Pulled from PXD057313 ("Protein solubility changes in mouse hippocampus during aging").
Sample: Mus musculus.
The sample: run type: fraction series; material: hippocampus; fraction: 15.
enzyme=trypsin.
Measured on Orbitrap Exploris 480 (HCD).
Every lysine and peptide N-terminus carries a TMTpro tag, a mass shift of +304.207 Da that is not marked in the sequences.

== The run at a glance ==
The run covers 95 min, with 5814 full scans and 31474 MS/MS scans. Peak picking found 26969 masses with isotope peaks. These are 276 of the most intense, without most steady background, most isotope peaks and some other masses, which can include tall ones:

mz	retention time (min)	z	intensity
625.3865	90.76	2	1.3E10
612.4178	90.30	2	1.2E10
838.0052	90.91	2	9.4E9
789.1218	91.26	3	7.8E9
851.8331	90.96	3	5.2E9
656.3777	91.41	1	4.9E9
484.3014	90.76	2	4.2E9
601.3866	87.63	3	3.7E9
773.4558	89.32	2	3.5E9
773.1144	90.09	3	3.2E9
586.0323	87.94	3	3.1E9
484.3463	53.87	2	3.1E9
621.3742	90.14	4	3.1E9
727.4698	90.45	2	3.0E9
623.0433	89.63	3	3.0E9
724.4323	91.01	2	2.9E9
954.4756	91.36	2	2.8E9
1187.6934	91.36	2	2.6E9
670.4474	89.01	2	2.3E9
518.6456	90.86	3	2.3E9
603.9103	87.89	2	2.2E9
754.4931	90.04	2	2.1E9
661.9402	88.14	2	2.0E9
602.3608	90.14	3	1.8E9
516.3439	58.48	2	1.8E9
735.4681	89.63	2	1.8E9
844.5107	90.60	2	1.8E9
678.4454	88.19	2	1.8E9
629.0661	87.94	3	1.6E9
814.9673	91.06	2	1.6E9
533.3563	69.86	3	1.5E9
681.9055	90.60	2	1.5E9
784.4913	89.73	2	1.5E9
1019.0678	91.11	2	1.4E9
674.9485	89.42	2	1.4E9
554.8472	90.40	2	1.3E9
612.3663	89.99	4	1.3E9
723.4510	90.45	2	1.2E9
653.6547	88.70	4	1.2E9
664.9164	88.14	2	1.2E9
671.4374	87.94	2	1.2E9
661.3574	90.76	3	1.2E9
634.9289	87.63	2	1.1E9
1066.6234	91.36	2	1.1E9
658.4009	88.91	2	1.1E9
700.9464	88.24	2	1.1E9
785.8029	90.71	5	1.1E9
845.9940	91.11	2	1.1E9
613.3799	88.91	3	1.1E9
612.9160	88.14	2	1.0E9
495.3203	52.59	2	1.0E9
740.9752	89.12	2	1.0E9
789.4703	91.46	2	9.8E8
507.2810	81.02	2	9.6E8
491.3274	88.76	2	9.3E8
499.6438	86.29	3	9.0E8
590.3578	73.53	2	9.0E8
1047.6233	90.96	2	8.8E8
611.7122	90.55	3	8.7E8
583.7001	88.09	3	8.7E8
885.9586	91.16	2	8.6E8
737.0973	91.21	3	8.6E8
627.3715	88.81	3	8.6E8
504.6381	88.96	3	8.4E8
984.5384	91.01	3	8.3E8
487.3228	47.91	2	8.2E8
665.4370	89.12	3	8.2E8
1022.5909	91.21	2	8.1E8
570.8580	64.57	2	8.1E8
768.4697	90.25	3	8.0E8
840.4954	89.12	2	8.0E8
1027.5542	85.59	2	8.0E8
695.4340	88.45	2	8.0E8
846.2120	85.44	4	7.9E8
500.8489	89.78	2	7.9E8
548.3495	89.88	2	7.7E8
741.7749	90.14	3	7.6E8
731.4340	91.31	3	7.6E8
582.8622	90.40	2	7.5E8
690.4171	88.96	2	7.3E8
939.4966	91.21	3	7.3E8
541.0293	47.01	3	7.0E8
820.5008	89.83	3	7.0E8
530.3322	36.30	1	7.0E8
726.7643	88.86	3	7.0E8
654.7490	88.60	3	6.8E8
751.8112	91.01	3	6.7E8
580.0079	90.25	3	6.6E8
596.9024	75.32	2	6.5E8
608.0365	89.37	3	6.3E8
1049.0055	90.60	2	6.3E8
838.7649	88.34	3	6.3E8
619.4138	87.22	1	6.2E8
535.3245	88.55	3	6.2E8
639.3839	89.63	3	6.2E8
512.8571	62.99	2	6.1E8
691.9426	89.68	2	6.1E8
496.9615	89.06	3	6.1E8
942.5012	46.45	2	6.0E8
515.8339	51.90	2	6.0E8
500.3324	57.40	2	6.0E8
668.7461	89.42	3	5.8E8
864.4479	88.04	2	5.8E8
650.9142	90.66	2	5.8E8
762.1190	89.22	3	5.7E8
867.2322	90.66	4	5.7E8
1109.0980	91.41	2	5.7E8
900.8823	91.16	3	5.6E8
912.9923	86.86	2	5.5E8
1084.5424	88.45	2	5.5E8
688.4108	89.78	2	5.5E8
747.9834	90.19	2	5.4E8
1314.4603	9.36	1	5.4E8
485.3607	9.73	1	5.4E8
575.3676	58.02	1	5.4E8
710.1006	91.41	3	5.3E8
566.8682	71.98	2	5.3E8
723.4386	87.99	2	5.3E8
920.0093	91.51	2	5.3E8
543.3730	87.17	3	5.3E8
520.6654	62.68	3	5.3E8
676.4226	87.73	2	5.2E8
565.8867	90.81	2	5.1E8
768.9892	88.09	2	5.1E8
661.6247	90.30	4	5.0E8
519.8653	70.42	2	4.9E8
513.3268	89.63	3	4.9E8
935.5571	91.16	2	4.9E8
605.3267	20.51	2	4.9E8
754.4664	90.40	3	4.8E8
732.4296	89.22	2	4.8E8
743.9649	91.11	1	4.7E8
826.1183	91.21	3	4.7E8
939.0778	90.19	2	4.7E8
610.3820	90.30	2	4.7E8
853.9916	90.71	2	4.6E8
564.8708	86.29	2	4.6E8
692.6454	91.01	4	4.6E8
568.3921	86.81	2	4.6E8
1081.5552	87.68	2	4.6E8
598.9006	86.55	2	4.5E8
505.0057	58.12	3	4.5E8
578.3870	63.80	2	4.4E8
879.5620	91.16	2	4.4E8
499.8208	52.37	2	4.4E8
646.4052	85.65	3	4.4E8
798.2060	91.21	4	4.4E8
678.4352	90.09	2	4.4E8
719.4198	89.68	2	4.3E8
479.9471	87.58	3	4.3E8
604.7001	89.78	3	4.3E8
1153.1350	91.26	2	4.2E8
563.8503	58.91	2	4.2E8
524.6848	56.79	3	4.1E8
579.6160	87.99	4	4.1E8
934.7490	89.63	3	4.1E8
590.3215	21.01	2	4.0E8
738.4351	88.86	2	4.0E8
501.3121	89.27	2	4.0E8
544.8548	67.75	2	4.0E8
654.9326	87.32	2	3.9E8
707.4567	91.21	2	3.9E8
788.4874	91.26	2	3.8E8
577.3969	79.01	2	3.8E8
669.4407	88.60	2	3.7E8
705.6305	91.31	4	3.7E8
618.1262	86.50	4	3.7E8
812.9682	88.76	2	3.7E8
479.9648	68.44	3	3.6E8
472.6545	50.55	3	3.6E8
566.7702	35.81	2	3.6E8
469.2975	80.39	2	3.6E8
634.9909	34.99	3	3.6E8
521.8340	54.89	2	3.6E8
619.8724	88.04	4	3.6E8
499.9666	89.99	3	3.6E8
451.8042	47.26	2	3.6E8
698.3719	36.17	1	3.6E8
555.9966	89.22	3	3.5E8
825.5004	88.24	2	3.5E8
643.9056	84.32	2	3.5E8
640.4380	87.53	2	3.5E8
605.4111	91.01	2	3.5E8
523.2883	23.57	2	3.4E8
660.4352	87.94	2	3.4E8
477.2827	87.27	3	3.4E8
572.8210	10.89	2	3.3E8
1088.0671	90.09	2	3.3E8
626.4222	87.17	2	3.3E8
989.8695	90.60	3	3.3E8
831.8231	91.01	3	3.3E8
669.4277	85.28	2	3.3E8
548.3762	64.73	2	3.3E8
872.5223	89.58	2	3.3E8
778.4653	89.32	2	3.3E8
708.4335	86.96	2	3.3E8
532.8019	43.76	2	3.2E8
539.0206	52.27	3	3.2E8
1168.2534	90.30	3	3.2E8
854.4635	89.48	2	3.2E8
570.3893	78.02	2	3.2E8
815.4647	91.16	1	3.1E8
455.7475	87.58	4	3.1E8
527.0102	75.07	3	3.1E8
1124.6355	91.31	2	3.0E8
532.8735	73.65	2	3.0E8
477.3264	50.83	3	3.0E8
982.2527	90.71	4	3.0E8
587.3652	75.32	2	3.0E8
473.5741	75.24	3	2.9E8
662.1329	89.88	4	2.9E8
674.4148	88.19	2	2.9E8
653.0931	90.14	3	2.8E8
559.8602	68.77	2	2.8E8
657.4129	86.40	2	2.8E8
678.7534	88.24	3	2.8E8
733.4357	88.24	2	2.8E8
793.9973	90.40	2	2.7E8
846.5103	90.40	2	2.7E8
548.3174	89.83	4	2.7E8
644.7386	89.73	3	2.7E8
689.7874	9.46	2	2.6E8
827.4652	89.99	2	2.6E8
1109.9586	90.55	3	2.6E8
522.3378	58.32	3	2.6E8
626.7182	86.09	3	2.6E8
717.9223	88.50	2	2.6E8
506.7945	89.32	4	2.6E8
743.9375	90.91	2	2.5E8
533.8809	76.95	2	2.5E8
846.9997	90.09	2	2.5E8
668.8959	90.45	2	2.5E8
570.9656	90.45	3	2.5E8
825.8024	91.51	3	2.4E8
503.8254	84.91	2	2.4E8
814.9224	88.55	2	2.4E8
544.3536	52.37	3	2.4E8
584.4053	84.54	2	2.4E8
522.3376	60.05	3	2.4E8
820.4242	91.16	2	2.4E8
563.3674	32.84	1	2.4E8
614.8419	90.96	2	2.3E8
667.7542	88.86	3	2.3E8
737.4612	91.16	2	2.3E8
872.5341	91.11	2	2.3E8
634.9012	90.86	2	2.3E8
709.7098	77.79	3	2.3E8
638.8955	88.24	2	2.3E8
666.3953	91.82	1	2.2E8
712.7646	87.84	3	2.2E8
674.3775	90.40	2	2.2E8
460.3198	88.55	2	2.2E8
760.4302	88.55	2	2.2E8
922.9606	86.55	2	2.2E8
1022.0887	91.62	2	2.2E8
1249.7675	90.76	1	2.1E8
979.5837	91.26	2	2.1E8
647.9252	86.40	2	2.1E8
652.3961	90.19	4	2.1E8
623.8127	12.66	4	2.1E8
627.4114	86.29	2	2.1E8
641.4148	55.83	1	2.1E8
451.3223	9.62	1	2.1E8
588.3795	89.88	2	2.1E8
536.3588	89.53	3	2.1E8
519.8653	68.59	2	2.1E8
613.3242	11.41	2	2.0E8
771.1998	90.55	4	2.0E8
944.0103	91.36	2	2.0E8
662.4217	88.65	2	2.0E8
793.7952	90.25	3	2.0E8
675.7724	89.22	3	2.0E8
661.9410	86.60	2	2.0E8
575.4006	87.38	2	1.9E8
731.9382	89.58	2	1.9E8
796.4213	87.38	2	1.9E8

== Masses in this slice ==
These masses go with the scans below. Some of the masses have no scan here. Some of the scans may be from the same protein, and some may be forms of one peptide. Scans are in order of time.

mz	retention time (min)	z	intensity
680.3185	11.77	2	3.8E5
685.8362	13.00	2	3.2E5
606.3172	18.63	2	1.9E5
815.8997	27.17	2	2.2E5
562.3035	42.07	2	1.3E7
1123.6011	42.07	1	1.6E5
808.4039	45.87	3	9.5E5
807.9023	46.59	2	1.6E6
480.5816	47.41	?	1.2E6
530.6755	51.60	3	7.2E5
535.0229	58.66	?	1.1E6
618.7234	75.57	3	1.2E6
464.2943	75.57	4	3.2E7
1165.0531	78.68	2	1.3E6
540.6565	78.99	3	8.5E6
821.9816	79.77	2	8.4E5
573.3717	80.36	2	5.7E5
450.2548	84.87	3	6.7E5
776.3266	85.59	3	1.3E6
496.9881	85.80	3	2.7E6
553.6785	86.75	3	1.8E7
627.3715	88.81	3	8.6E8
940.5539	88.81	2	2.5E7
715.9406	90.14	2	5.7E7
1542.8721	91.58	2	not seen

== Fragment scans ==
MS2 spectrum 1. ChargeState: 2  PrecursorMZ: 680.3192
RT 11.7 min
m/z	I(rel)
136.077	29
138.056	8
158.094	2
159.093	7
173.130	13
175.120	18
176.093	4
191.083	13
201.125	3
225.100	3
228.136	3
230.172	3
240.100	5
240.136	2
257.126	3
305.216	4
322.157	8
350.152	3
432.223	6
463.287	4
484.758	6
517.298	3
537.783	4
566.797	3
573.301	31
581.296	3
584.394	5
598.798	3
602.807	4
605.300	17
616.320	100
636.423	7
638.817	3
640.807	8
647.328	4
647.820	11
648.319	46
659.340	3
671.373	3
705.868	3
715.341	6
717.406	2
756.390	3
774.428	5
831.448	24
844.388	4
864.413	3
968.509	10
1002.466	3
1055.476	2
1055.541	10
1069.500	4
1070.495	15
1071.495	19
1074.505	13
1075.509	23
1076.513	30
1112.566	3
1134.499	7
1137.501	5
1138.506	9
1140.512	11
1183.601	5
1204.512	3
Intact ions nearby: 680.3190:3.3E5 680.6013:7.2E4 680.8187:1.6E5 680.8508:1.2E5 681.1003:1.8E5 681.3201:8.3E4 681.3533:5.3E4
Interpretation: M[+15.9949]EAM[+15.9949]EQER
Chance of being right: 90%
Also possible: none
From: Rabphilin-3A (Rph3a, P47708)
Interpreted peaks:
y1 175.120
y3 432.223
b2 581.296
y1-NH3 158.094
y6-CH4SO 715.341
b2-CH4SO 517.298
b5-CH4SO 864.413
precursor-CH4SO^2+ 648.319
cleaved tag 305.216

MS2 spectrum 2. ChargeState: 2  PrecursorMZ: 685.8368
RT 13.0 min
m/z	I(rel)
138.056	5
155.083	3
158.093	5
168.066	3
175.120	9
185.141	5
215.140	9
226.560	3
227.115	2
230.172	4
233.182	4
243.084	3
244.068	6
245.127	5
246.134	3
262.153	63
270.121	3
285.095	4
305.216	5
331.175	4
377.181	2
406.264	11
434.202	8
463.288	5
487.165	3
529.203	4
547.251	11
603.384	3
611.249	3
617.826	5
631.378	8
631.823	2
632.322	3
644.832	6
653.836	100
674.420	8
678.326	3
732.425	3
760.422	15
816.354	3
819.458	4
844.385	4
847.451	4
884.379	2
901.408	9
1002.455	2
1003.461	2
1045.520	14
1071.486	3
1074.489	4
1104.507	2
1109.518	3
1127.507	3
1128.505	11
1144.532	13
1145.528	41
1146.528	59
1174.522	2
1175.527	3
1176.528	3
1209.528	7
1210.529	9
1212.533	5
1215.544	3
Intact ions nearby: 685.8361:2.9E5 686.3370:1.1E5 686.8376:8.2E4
Interpretation: TGPAESM[+15.9949]DSR
Chance of being right: 99%
Also possible: none
From: Signal-induced proliferation-associated 1-like protein 1 (Sipa1l1, Q8C0T5)
Interpreted peaks:
y1 175.120
y2 262.153
y3 377.181
y5 611.249
b1 406.264
b2 463.288
b4 631.378
b5 760.422
b6 847.451
b8 1109.518
y1-NH3 158.093
y2-NH3 245.127
y5-CH4SO 547.251
y8-CH4SO 844.385
y9-CH4SO 901.408
b8-CH4SO 1045.520
a4 603.384
a5 732.425
a6 819.458
precursor-CH4SO^2+ 653.836
cleaved tag 305.216

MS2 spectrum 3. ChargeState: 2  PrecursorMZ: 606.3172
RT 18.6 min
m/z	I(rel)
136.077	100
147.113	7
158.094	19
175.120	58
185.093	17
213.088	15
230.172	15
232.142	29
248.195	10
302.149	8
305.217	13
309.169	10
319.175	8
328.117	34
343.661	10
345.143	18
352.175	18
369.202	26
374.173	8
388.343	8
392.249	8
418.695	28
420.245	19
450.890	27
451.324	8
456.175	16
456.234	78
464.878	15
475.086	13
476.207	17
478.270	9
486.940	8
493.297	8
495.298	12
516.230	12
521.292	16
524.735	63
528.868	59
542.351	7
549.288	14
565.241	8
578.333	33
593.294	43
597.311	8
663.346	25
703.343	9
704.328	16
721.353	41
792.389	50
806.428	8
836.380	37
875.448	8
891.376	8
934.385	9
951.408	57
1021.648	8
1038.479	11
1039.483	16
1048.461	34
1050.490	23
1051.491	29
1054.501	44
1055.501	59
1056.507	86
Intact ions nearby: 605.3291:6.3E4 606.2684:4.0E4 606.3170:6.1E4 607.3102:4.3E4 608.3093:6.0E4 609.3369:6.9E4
Interpretation: DEIGSSSGR
Chance of being right: 85%
Also possible: none
From: LysM and putative peptidoglycan-binding domain-containing protein 1 (Lysmd1, Q9D0E3)
Interpreted peaks:
y1 175.120
y2 232.142
y3 319.175
y7 663.346
y8 792.389
b1 420.245
b2 549.288
b5 806.428
y1-NH3 158.094
y3-NH3 302.149
b6-H2O 875.448
a1 392.249
a2 521.292
precursor-H2O^2+ 597.311
cleaved tag 305.217

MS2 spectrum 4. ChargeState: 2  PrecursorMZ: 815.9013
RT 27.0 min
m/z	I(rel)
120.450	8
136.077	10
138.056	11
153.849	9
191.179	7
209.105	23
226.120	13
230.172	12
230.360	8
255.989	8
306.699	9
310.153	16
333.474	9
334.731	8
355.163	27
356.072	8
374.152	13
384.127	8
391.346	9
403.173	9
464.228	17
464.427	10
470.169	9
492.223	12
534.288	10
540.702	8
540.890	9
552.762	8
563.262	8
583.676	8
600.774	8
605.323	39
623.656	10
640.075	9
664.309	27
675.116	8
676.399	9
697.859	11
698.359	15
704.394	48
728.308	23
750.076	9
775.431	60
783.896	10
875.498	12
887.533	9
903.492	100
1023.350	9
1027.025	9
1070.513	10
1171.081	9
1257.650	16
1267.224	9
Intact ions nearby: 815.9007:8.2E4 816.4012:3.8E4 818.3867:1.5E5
Interpretation: GGDAVAQPQEHAM[+15.9949]
Chance of being right: 98%
Also possible: none
From: Isoform 2 of Voltage-dependent L-type calcium channel subunit beta-1 (Cacnb1, Q8R3Z5-2) (or a close relative)
Interpreted peaks:
y3 374.152
y6 728.308
b3 534.288
b4 605.323
b5 704.394
b6 775.431
b7 903.492
b10 1257.650
b11^2+ 697.859
y3-CH4SO 310.153
y6-CH4SO 664.309
a5 676.399
a7 875.498
precursor-CH4SO^2+ 783.896
internal HA 209.105
internal QP 226.120
internal PQE 355.163
internal PQEH 492.223
internal PQEHA 563.262
b11^2+ iso1 698.359

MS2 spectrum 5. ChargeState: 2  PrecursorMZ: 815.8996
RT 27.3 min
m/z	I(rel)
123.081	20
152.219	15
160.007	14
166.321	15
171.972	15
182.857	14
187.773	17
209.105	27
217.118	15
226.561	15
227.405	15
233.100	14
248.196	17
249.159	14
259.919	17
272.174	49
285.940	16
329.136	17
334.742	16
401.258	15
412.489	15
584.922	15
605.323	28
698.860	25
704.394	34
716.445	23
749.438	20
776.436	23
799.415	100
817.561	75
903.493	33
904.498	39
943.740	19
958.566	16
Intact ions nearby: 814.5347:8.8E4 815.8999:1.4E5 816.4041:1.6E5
Same precursor as scan 4 and at about the same time. Recurring here: that scan's b4, b5 and b7.
Interpretation: GGDAVAQPQEHAM[+15.9949]
Chance of being right: 85%
Also possible: none
From: Isoform 2 of Voltage-dependent L-type calcium channel subunit beta-1 (Cacnb1, Q8R3Z5-2) (or a close relative)
Interpreted peaks:
b4 605.323
b5 704.394
b7 903.493

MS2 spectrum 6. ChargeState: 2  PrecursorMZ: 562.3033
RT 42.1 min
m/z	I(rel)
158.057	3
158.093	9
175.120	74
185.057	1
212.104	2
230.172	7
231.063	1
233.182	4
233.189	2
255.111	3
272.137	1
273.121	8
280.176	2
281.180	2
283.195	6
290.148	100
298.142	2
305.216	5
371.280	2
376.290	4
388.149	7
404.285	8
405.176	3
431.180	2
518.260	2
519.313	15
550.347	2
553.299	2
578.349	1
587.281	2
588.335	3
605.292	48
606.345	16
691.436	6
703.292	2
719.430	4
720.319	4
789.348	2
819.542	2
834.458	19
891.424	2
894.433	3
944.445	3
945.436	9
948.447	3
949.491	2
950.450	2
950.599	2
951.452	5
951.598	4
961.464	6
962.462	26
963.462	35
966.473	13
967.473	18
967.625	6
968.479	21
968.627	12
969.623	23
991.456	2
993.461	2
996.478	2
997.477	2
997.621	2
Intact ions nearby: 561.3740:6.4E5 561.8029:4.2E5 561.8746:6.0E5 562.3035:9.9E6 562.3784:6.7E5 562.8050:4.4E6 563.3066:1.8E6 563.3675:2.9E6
Interpretation: VDSIDDR
Chance of being right: 99%
Also possible: none
From: Spectrin beta chain, non-erythrocytic 1 (Sptbn1, Q62261)
Interpreted peaks:
y1 175.120
y2 290.148
y3 405.176
y4 518.260
y5 605.292
y6 720.319
b1 404.285
b2 519.313
b3 606.345
b4 719.430
b5 834.458
b6 949.491
y1-NH3 158.093
y2-H2O 272.137
y2-NH3 273.121
y3-NH3 388.149
y5-H2O 587.281
y6-NH3 703.292
b3-H2O 588.335
a1 376.290
a3 578.349
a4 691.436
precursor-H2O^2+ 553.299
internal DD 231.063
internal DSID 431.180
cleaved tag 305.216

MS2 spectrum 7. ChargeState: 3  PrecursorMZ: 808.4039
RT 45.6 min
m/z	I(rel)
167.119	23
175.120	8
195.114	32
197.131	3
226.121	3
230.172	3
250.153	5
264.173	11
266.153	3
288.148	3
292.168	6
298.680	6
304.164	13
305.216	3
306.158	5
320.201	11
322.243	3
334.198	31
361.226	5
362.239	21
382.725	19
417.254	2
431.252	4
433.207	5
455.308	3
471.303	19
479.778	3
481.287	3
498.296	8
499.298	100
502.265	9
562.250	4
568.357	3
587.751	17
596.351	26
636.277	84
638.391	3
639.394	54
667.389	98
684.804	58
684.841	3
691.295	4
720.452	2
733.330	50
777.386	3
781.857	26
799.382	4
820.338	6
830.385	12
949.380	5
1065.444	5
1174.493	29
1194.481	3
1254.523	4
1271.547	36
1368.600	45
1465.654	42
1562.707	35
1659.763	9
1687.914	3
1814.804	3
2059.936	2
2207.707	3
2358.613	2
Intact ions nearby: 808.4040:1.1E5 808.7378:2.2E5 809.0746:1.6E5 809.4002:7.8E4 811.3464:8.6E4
Interpretation: GHPAPPPPPPPQEEEEEER
Chance of being right: 99%
Also possible: none
From: Amyloid-beta A4 precursor protein-binding family A member 1 (Apba1, B2RUJ5)
Interpreted peaks:
y1 175.120
y2 304.164
y3 433.207
y4 562.250
y5 691.295
y6 820.338
y7 949.380
y9 1174.493
y9^2+ 587.751
y10 1271.547
y10^2+ 636.277
y11 1368.600
y11^2+ 684.804
y12 1465.654
y12^2+ 733.330
y13 1562.707
y13^2+ 781.857
y14 1659.763
y14^2+ 830.385
b1 362.239
b2 499.298
b2^2+ 250.153
b3 596.351
b3^2+ 298.680
b4 667.389
b4^2+ 334.198
b5^2+ 382.725
b6^2+ 431.252
b7^2+ 479.778
y10-NH3 1254.523
b2-H2O 481.287
a2 471.303
a3 568.357
a4 639.394
internal PP-CO 167.119
internal PP 195.114
internal PQ 226.121
internal PAP 266.153
internal PPP 292.168
internal HPA 306.158
cleaved tag 305.216

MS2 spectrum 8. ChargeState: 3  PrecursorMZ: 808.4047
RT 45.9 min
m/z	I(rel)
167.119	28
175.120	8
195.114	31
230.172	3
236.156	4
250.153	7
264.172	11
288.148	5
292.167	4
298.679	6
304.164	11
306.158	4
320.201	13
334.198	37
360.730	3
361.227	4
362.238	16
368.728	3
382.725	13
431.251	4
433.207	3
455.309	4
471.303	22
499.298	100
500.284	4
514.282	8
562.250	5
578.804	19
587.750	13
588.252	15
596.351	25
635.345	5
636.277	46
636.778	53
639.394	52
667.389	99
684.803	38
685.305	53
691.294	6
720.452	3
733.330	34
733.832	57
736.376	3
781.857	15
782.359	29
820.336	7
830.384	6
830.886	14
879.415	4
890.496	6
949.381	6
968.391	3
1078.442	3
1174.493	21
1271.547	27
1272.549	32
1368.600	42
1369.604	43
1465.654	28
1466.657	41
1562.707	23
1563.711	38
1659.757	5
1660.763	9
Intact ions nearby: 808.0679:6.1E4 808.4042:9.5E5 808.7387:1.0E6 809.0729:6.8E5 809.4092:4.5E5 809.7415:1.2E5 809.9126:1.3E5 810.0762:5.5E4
Same precursor as scan 7 and at about the same time. The peaks in common include scan 7's y11, y11^2+, y12, y12^2+, y13, y13^2+, y14 and y14^2+.
Interpretation: GHPAPPPPPPPQEEEEEER
Chance of being right: 99%
Also possible: none
From: Amyloid-beta A4 precursor protein-binding family A member 1 (Apba1, B2RUJ5)
Interpreted peaks:
y1 175.120
y2 304.164
y3 433.207
y4 562.250
y5 691.294
y6 820.336
y7 949.381
y9 1174.493
y9^2+ 587.750
y10 1271.547
y10^2+ 636.277
y11 1368.600
y11^2+ 684.803
y12 1465.654
y12^2+ 733.330
y13 1562.707
y13^2+ 781.857
y14 1659.757
y14^2+ 830.384
b1 362.238
b2 499.298
b2^2+ 250.153
b3 596.351
b3^2+ 298.679
b4 667.389
b4^2+ 334.198
b5^2+ 382.725
b6^2+ 431.251
a2 471.303
a4 639.394
internal PP-CO 167.119
internal PP 195.114
internal PPP 292.167
internal HPA 306.158
y9^2+ iso1 588.252
y10^2+ iso1 636.778
y11^2+ iso1 685.305
y12^2+ iso1 733.832
y10 iso1 1272.549
y11 iso1 1369.604
y12 iso1 1466.657
y13 iso1 1563.711
y14 iso1 1660.763

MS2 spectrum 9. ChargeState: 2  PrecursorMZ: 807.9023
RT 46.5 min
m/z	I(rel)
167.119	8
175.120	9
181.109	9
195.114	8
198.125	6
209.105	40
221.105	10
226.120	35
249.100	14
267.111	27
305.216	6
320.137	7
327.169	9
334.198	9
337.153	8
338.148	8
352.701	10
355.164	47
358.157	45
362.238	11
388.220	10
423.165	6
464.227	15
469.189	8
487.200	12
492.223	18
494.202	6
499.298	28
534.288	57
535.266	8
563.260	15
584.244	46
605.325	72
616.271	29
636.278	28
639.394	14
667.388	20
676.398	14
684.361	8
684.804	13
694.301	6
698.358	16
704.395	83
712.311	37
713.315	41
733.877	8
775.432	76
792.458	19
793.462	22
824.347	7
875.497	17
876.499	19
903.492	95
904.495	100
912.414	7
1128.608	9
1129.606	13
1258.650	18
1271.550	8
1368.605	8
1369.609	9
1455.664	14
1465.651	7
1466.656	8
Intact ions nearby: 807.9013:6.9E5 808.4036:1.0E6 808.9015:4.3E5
Relative to scan 5, the neutral mass is about 15.99 Da lighter. Recurring here: scan 5's b4, b5 and b7.
Interpretation: GGDAVAQPQEHAM
Chance of being right: 99%
Also possible: none
From: Isoform 2 of Voltage-dependent L-type calcium channel subunit beta-1 (Cacnb1, Q8R3Z5-2) (or a close relative)
Interpreted peaks:
y3 358.157
y4 487.200
y6 712.311
b1 362.238
b3 534.288
b4 605.325
b5 704.395
b6 775.432
b7 903.492
b9 1128.608
y4-H2O 469.189
y6-H2O 694.301
a5 676.398
a7 875.497
internal EHA-H2O 320.137
internal PQE-H2O 337.153
internal EHA 338.148
internal PQE 355.164
internal PQEH 492.223
internal PQEHA 563.260
cleaved tag 305.216
a7 iso1 876.499
b7 iso1 904.495
b9 iso1 1129.606
Further peaks fit a co-eluting peptide: GHPAPPPPPPPQEEEEEER, charge 3, m/z 808.40; its peaks: y1 175.120, b2 499.298, b4 667.388, y10 1271.550, y11 1368.605, y12 1465.651

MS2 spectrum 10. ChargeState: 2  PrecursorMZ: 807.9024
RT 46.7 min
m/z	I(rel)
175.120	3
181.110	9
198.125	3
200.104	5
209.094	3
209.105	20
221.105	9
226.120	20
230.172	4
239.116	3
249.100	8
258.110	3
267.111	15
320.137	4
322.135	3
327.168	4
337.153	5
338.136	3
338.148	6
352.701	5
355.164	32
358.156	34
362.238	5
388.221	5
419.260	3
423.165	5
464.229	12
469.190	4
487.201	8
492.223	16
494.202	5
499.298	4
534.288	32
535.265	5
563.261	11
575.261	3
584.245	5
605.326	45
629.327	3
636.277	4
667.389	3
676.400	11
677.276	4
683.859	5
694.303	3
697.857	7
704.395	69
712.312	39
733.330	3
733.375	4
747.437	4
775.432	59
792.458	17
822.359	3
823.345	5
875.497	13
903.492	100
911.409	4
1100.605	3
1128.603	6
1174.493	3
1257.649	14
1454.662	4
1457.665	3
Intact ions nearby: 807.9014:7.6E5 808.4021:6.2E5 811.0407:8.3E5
Same precursor as scan 9 and at about the same time. Recurring here: that scan's b4, b5, b6, b7, b9, y3, y4 and y6.
Interpretation: GGDAVAQPQEHAM
Chance of being right: 99%
Also possible: none
From: Isoform 2 of Voltage-dependent L-type calcium channel subunit beta-1 (Cacnb1, Q8R3Z5-2) (or a close relative)
Interpreted peaks:
y3 358.156
y4 487.201
y6 712.312
y8 911.409
b1 362.238
b2 419.260
b3 534.288
b4 605.326
b5 704.395
b6 775.432
b7 903.492
b9 1128.603
b10 1257.649
b11^2+ 697.857
b12^2+ 733.375
y4-H2O 469.190
y6-H2O 694.303
y7-H2O 822.359
y7-NH3 823.345
a5 676.400
a6 747.437
a7 875.497
a9 1100.605
internal HA-CO 181.110
internal QP-CO 198.125
internal AQ 200.104
internal HA 209.105
internal QP 226.120
internal EH-CO 239.116
internal EH-H2O 249.100
internal QE 258.110
internal EH 267.111
internal EHA-H2O 320.137
internal PQE-H2O 337.153
internal EHA 338.148
internal PQE 355.164
internal PQEH 492.223
internal PQEHA 563.261

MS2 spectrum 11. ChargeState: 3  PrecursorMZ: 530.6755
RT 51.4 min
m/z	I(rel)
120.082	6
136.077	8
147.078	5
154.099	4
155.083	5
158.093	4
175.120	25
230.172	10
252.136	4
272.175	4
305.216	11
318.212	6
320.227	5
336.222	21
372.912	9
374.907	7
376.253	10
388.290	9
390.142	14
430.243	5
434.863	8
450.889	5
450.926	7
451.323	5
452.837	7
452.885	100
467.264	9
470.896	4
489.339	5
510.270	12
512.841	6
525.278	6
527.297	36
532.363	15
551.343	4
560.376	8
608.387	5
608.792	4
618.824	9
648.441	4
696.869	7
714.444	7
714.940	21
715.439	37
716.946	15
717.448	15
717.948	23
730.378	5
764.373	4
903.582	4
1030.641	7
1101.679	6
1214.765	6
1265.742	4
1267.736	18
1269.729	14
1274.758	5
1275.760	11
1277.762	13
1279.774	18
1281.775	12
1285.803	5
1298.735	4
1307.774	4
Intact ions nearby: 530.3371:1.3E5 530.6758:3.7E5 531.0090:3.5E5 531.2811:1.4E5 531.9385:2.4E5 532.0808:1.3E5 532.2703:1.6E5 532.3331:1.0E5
Interpretation: ALAAKPPTGR
Chance of being right: 99%
Also possible: none
From: Protein cordon-bleu (Cobl, Q5NBX1)
Interpreted peaks:
y1 175.120
y4 430.243
y5 527.297
y7 1030.641
y8 1101.679
y8^2+ 551.343
y9 1214.765
b1 376.253
b2 489.339
b3 560.376
b5^2+ 532.363
y1-NH3 158.093
y5-NH3 510.270
cleaved tag 305.216

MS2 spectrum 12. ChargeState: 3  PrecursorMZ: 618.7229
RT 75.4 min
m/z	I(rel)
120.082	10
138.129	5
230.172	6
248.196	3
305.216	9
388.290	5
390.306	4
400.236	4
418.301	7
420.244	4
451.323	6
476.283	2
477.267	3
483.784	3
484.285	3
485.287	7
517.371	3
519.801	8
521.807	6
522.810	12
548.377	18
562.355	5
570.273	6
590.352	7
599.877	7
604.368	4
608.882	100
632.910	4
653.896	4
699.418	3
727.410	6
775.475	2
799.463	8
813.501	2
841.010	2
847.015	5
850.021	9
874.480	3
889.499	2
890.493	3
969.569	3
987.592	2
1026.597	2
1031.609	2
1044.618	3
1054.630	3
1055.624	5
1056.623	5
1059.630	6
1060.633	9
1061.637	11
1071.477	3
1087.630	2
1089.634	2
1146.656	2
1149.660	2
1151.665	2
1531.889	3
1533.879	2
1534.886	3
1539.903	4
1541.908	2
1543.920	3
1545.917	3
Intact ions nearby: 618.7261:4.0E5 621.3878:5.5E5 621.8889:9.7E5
Interpretation: DGIHFKPK
Chance of being right: 99%
Also possible: none
From: Neural cell adhesion molecule L1 (L1cam, P11627)
Interpreted peaks:
y1 451.323
y2 548.377
y5^2+ 632.910
b1 420.244
b2 477.267
b3 590.352
b4 727.410
b5 874.480
b6^2+ 653.896
a3 562.355
a4 699.418
imm. F 120.082
cleaved tag 305.216

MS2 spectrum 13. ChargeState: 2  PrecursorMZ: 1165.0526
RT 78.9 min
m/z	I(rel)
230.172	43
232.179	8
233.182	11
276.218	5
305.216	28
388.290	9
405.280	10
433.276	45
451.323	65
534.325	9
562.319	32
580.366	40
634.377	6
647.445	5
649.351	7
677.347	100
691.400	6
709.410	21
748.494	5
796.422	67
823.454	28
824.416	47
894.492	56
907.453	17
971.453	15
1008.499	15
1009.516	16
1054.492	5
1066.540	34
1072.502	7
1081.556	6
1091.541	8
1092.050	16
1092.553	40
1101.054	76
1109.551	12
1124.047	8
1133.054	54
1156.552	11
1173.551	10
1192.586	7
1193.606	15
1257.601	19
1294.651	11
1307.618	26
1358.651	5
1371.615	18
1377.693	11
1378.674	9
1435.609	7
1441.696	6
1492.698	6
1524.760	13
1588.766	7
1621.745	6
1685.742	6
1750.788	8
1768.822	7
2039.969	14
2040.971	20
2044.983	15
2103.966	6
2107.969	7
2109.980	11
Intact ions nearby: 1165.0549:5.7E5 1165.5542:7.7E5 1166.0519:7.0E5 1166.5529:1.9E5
Interpretation: QEDFM[+15.9949]TTM[+15.9949]DANEEK
Chance of being right: 99%
Also possible: none
From: Spectrin beta chain, non-erythrocytic 1 (Sptbn1, Q62261)
Interpreted peaks:
y1 451.323
y2 580.366
y3 709.410
y4 823.454
y5 894.492
y6 1009.516
y7 1156.552
y8 1257.601
y9 1358.651
b1 433.276
b2 562.319
b3 677.347
b4 824.416
b5 971.453
b6 1072.502
b7 1173.551
b9 1435.609
y3-H2O 691.400
y7-CH4SO 1092.553
y8-CH4SO 1193.606
y9-CH4SO 1294.651
y10-CH4SO 1441.696
y11-CH4SO 1588.766
b5-CH4SO 907.453
b6-CH4SO 1008.499
b6-H2O 1054.492
b7-CH4SO 1109.551
b9-CH4SO 1371.615
b12-CH4SO 1685.742
a1 405.280
a2 534.325
a3 649.351
a4 796.422
precursor-CH4SO^2+ 1133.054
cleaved tag 305.216

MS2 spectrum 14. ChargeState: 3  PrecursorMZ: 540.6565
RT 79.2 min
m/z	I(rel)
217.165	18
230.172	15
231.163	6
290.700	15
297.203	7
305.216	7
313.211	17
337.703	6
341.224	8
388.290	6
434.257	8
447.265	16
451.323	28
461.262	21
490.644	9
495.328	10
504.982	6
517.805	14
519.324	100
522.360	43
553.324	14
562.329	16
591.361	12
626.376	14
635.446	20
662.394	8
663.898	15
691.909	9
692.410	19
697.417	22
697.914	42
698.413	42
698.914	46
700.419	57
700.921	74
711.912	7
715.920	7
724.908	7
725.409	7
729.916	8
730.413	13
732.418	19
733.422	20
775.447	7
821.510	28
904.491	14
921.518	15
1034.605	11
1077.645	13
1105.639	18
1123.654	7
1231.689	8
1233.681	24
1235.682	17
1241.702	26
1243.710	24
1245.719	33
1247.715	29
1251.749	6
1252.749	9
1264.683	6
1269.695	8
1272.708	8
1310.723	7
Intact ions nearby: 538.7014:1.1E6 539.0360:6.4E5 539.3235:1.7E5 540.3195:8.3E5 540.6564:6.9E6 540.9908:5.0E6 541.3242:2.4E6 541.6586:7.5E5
Interpretation: RFTM[+15.9949]ELAK
Chance of being right: 90%
Also possible: none
From: Glutamate dehydrogenase 1, mitochondrial (Glud1, P26443)
Interpreted peaks:
y1 451.323
y2 522.360
y3 635.446
b1^2+ 231.163
y5-H2O^2+ 447.265
b2-NH3 591.361
b3-NH3 692.410
b5-CH4SO 921.518
b7-CH4SO 1105.639
precursor-CH4SO^3+ 519.324
cleaved tag 305.216

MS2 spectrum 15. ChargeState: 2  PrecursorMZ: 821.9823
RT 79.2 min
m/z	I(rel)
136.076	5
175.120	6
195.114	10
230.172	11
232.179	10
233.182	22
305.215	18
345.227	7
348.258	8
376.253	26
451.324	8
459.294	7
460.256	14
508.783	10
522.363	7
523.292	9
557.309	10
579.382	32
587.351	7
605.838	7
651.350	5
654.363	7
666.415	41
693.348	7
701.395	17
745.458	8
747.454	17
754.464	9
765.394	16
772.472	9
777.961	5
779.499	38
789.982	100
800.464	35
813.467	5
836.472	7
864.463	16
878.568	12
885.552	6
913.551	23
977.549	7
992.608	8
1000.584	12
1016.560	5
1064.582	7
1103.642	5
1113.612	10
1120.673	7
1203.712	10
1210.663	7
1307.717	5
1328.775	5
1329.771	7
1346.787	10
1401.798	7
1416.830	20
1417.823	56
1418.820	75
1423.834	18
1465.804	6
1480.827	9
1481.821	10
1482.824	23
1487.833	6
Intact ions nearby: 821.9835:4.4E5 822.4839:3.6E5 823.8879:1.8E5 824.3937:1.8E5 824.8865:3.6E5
Interpretation: AM[+15.9949]QNVLSGKA
Chance of being right: 99%
Also possible: none
From: NADH dehydrogenase [ubiquinone] 1 alpha subcomplex subunit 2 (Ndufa2, Q9CQ75)
Interpreted peaks:
y2 522.363
y3 579.382
y4 666.415
y5 779.499
y6 878.568
y7 992.608
y8 1120.673
b1 376.253
b2 523.292
b3 651.350
b4 765.394
b5 864.463
b6 977.549
b7 1064.582
y8-NH3 1103.642
y9-CH4SO 1203.712
b2-CH4SO 459.294
b3-CH4SO 587.351
b4-CH4SO 701.395
b5-CH4SO 800.464
b6-CH4SO 913.551
b7-CH4SO 1000.584
a1 348.258
a5 836.472
precursor-CH4SO^2+ 789.982
precursor-NH3^2+ 813.467
cleaved tag 305.215

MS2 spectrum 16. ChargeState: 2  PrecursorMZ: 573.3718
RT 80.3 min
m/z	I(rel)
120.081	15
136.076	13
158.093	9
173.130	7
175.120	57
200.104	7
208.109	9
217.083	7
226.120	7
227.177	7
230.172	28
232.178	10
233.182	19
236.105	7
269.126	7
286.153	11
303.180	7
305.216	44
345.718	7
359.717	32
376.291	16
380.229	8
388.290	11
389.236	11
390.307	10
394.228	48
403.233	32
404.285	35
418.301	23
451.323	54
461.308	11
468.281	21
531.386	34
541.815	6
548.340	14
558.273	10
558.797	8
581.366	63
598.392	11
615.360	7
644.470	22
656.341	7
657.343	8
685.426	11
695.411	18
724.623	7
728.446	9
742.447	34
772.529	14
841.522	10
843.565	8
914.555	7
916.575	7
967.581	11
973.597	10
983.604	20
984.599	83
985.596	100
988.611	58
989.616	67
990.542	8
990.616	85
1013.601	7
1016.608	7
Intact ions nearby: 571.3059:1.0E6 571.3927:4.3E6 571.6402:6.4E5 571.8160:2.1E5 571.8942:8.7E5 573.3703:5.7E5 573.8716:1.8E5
Interpretation: ILIQAQR
Chance of being right: 30%
Also possible: ILLQAQR (confidence 30%); LLIQAQR (confidence 30%)
From: Atrial natriuretic peptide receptor 2 (Npr2, Q6VVW5) (or a close relative)
Interpreted peaks under the best match:
y1 175.120
y2 303.180
y5 615.360
y6 728.446
b1 418.301
b2 531.386
b3 644.470
b4 772.529
b5 843.565
y1-NH3 158.093
y2-NH3 286.153
a1 390.307
cleaved tag 305.216

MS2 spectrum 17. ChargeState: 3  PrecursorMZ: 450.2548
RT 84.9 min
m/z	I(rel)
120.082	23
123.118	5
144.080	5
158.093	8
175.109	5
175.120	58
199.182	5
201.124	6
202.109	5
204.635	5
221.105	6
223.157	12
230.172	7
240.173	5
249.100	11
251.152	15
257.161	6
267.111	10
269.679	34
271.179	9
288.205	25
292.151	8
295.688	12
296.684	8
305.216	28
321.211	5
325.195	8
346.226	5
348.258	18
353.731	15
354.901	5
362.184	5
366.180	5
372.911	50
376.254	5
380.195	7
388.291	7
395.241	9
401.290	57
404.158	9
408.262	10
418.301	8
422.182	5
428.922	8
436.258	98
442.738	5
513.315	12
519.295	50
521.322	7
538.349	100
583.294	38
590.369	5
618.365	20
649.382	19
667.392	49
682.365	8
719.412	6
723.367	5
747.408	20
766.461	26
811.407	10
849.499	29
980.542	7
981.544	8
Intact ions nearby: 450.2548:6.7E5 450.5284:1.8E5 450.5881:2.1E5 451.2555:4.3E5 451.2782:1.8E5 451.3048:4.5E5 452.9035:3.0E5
Interpretation: MM[+15.9949]VEHLLR
Chance of being right: 99%
Also possible: none
From: E3 ubiquitin-protein transferase MAEA (Maea, Q4VC33)
Interpreted peaks:
y1 175.120
y2 288.205
y3 401.290
y4 538.349
y4^2+ 269.679
y5 667.392
y6 766.461
b1 436.258
b2 583.294
b3 682.365
b4 811.407
y1-NH3 158.093
y2-NH3 271.179
y4-NH3 521.322
y5-H2O 649.382
y5-H2O^2+ 325.195
y7-CH4SO 849.499
b2-CH4SO 519.295
b3-CH4SO 618.365
b4-CH4SO 747.408
a1 408.262
precursor-CH4SO^3+ 428.922
internal HL-CO 223.157
internal EH-H2O 249.100
internal HL 251.152
internal EH 267.111
internal EHL-H2O 362.184
internal VEH 366.180
internal EHL 380.195
cleaved tag 305.216

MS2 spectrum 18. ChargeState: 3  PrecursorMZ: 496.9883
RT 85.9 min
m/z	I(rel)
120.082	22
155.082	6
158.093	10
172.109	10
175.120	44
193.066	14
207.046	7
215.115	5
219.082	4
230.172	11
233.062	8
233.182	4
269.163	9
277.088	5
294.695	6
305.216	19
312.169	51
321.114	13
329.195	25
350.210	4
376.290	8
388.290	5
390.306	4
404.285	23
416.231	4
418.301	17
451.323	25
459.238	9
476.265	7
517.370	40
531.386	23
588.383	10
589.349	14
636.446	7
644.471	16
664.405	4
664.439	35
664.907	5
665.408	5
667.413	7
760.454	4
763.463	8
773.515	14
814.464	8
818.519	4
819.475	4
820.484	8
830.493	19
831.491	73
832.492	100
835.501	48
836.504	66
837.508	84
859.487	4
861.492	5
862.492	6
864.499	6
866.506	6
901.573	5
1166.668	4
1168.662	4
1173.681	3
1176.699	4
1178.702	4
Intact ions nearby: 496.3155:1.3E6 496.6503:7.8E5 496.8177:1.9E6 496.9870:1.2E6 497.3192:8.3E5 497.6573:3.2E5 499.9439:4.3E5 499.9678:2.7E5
Interpretation: LLLEQHK
Chance of being right: 90%
Also possible: none
From: Ankyrin repeat domain-containing protein 16 (Ankrd16, A2AS55)
Interpreted peaks:
y1 451.323
y2 588.383
y2^2+ 294.695
b1 418.301
b2 531.386
b3 644.471
b4 773.515
b5 901.573
y3-NH3^2+ 350.210
a1 390.306
cleaved tag 305.216

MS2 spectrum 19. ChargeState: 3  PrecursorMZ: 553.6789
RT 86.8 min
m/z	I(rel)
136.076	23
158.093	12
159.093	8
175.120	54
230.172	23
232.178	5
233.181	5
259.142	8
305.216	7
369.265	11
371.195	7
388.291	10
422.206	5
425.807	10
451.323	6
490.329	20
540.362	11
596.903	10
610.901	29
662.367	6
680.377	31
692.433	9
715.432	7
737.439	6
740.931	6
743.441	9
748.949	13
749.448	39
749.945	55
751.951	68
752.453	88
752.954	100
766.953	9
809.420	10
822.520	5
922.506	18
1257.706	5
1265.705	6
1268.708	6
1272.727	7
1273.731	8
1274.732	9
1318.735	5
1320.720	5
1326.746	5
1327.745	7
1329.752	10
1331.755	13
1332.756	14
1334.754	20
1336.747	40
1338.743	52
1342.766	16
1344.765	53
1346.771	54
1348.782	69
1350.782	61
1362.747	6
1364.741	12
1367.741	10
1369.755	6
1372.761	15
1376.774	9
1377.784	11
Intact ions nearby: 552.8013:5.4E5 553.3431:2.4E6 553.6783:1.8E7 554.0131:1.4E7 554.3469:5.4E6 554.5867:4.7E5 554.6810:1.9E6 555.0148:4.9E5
Interpretation: KLEQLYTR
Chance of being right: 99%
Also possible: none
From: DCN1-like protein 1 (Dcun1d1, Q9QZ73)
Interpreted peaks:
y1 175.120
y5 680.377
y6 809.420
y7 922.506
b1^2+ 369.265
b2^2+ 425.807
b3^2+ 490.329
b5^2+ 610.901
b6^2+ 692.433
y1-NH3 158.093
y2-NH3 259.142
y3-NH3 422.206
y5-H2O 662.367
imm. Y 136.076
cleaved tag 305.216

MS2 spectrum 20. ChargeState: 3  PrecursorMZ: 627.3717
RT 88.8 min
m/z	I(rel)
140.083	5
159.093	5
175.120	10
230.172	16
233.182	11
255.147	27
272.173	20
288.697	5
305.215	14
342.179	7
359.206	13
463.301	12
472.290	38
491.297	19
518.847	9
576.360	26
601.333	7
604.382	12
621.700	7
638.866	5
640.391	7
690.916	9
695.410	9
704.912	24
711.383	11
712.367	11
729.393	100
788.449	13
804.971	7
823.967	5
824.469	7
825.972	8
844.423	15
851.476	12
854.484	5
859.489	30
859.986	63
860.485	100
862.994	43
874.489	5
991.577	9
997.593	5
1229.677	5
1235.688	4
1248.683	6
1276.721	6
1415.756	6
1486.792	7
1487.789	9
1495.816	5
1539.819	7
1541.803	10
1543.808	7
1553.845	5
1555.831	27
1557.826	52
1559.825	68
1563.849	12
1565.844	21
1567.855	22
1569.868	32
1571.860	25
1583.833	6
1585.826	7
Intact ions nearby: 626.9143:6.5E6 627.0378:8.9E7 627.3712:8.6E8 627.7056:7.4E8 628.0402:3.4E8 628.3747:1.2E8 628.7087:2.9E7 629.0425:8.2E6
Interpretation: WLKDQELSPR
Chance of being right: 99%
Also possible: none
From: NADH dehydrogenase [ubiquinone] 1 beta subcomplex subunit 6 (Ndufb6, Q3UIU2)
Interpreted peaks:
y1 175.120
y2 272.173
y3 359.206
y4 472.290
y5 601.333
y6 729.393
y7 844.423
y8 1276.721
y8^2+ 638.866
y9^2+ 695.410
b1 491.297
b2 604.382
b3^2+ 518.847
b4^2+ 576.360
b5^2+ 640.391
b6^2+ 704.912
b8^2+ 804.971
y2-NH3 255.147
y3-NH3 342.179
y6-H2O 711.383
y6-NH3 712.367
a1 463.301
precursor-NH3^3+ 621.700
imm. W 159.093
cleaved tag 305.215

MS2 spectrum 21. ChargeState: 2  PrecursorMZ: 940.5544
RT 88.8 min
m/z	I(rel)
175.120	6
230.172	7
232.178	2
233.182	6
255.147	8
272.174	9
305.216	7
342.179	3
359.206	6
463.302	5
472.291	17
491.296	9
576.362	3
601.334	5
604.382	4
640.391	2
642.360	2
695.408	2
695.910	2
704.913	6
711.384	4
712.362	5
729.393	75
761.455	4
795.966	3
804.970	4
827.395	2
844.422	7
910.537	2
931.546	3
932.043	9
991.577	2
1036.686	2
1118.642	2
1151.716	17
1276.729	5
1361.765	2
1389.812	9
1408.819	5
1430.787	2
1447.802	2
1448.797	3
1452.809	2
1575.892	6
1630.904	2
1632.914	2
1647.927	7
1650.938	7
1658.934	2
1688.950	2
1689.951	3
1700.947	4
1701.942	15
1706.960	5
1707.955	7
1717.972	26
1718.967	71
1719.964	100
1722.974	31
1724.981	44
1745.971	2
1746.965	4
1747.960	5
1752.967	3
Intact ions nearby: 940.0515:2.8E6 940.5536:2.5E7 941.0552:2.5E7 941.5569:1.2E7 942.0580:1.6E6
The same neutral mass as scan 20, in a different charge state and at about the same time. Shared peaks include that scan's y2, y3, y4, y5, y6, y7, y8 and y9^2+.
Interpretation: WLKDQELSPR
Chance of being right: 99%
Also possible: none
From: NADH dehydrogenase [ubiquinone] 1 beta subcomplex subunit 6 (Ndufb6, Q3UIU2)
Interpreted peaks:
y1 175.120
y2 272.174
y3 359.206
y4 472.291
y5 601.334
y6 729.393
y7 844.422
y8 1276.729
y9 1389.812
y9^2+ 695.408
b1 491.296
b2 604.382
b3 1036.686
b4 1151.716
b5^2+ 640.391
b6 1408.819
b6^2+ 704.913
b7^2+ 761.455
b8^2+ 804.970
y2-NH3 255.147
y3-NH3 342.179
y6-H2O 711.384
y6-NH3 712.362
y7-NH3 827.395
b6-H2O^2+ 695.910
b8-H2O^2+ 795.966
b9-NH3 1688.950
a1 463.302
precursor-H2O^2+ 931.546
precursor-NH3^2+ 932.043
cleaved tag 305.216
b9-NH3 iso1 1689.951

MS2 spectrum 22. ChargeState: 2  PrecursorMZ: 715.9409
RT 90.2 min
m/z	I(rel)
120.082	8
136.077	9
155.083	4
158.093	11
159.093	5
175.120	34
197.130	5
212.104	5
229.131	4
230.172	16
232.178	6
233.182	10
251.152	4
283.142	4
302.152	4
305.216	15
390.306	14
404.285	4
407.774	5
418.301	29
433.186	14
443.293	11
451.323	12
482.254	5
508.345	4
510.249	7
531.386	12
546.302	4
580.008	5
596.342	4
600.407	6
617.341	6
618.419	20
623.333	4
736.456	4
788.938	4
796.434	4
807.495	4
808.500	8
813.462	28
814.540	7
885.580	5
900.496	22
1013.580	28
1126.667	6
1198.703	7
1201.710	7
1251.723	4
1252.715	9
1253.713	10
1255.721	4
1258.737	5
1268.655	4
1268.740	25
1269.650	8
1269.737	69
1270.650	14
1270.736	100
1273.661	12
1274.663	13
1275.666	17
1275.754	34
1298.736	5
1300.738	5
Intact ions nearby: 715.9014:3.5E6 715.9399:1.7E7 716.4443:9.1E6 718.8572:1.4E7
Interpretation: LLSPVAAASAAR
Chance of being right: 99%
Also possible: none
From: Diacylglycerol lipase-alpha (Dagla, Q6WQJ1)
Interpreted peaks:
y1 175.120
y6 546.302
y7 617.341
y9 813.462
y10 900.496
y11 1013.580
b1 418.301
b2 531.386
b3 618.419
b5 814.540
b6 885.580
y1-NH3 158.093
y2-NH3 229.131
y9-NH3 796.434
b3-H2O 600.407
a1 390.306
cleaved tag 305.216

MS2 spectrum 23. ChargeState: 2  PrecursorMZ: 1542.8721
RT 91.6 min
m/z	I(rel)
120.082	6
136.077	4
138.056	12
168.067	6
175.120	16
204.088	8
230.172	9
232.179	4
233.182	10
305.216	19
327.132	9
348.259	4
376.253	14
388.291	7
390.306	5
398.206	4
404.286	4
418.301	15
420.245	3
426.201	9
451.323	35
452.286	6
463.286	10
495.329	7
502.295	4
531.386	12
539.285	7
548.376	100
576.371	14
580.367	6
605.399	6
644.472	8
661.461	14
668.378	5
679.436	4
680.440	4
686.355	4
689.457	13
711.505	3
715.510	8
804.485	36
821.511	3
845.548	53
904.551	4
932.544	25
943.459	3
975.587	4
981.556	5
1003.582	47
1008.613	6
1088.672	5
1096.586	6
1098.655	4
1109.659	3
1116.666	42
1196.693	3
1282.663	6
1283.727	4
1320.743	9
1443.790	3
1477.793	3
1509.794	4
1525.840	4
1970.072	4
Interpretation: ASLLDQALPNDVLFSSTYPSLPK
Chance of being right: 99%
Also possible: none
From: Signal-induced proliferation-associated 1-like protein 1 (Sipa1l1, Q8C0T5)
Interpreted peaks:
y1 451.323
y2 548.376
y3 661.461
y5 845.548
y6 1008.613
y7 1109.659
y8 1196.693
y9 1283.727
b1 376.253
b2 463.286
b3 576.371
b4 689.457
b5 804.485
b6 932.544
b7 1003.582
b8 1116.666
b8-H2O 1098.655
a1 348.259
a6 904.551
a7 975.587
a8 1088.672
internal PND 327.132
internal PNDV 426.201
internal PNDVL 539.285
internal PNDVLF 686.355
imm. F 120.082
imm. Y 136.077
cleaved tag 305.216

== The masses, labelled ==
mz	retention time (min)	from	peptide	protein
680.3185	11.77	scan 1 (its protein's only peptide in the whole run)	M[+15.9949]EAM[+15.9949]EQER	Rph3a (rests on one peptide)
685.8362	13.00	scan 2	TGPAESM[+15.9949]DSR	Sipa1l1
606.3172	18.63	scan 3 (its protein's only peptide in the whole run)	DEIGSSSGR	Lysmd1 (rests on one peptide)
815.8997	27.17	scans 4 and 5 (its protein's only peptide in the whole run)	GGDAVAQPQEHAM[+15.9949]	Cacnb1 (or a close relative) (rests on one peptide)
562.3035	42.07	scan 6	VDSIDDR	Sptbn1
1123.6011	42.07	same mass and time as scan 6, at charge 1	VDSIDDR	Sptbn1
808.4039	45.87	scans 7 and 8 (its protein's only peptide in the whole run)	GHPAPPPPPPPQEEEEEER	Apba1 (rests on one peptide)
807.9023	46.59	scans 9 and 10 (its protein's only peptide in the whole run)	GGDAVAQPQEHAM	Cacnb1 (or a close relative) (rests on one peptide)
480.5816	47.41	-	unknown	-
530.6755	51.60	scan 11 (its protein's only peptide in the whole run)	ALAAKPPTGR	Cobl (rests on one peptide)
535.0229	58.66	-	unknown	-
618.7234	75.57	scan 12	DGIHFKPK	L1cam
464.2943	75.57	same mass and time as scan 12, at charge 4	DGIHFKPK	L1cam
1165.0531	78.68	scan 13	QEDFM[+15.9949]TTM[+15.9949]DANEEK	Sptbn1
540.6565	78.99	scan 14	RFTM[+15.9949]ELAK	Glud1
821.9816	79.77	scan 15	AM[+15.9949]QNVLSGKA	Ndufa2
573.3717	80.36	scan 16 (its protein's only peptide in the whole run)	ILIQAQR (I or L uncertain)	Npr2 (or a close relative) (rests on one peptide)
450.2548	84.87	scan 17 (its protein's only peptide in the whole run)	MM[+15.9949]VEHLLR	Maea (rests on one peptide)
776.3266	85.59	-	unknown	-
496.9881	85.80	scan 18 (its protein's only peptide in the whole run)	LLLEQHK	Ankrd16 (rests on one peptide)
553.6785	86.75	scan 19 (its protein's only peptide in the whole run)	KLEQLYTR	Dcun1d1 (rests on one peptide)
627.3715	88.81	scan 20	WLKDQELSPR	Ndufb6
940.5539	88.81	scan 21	WLKDQELSPR	Ndufb6
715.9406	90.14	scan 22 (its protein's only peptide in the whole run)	LLSPVAAASAAR	Dagla (rests on one peptide)
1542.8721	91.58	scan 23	ASLLDQALPNDVLFSSTYPSLPK	Sipa1l1

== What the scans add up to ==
- Scans 2 and 23: 2 peptides of Signal-induced proliferation-associated 1-like protein 1 (Sipa1l1, Q8C0T5). These scans cover residues 143-152 and 1581-1603 of its 1782 residues.
- Scans 6 and 13: 2 peptides of Spectrin beta chain, non-erythrocytic 1 (Sptbn1, Q62261). These scans cover residues 1211-1224 and 1250-1256 of its 2363 residues.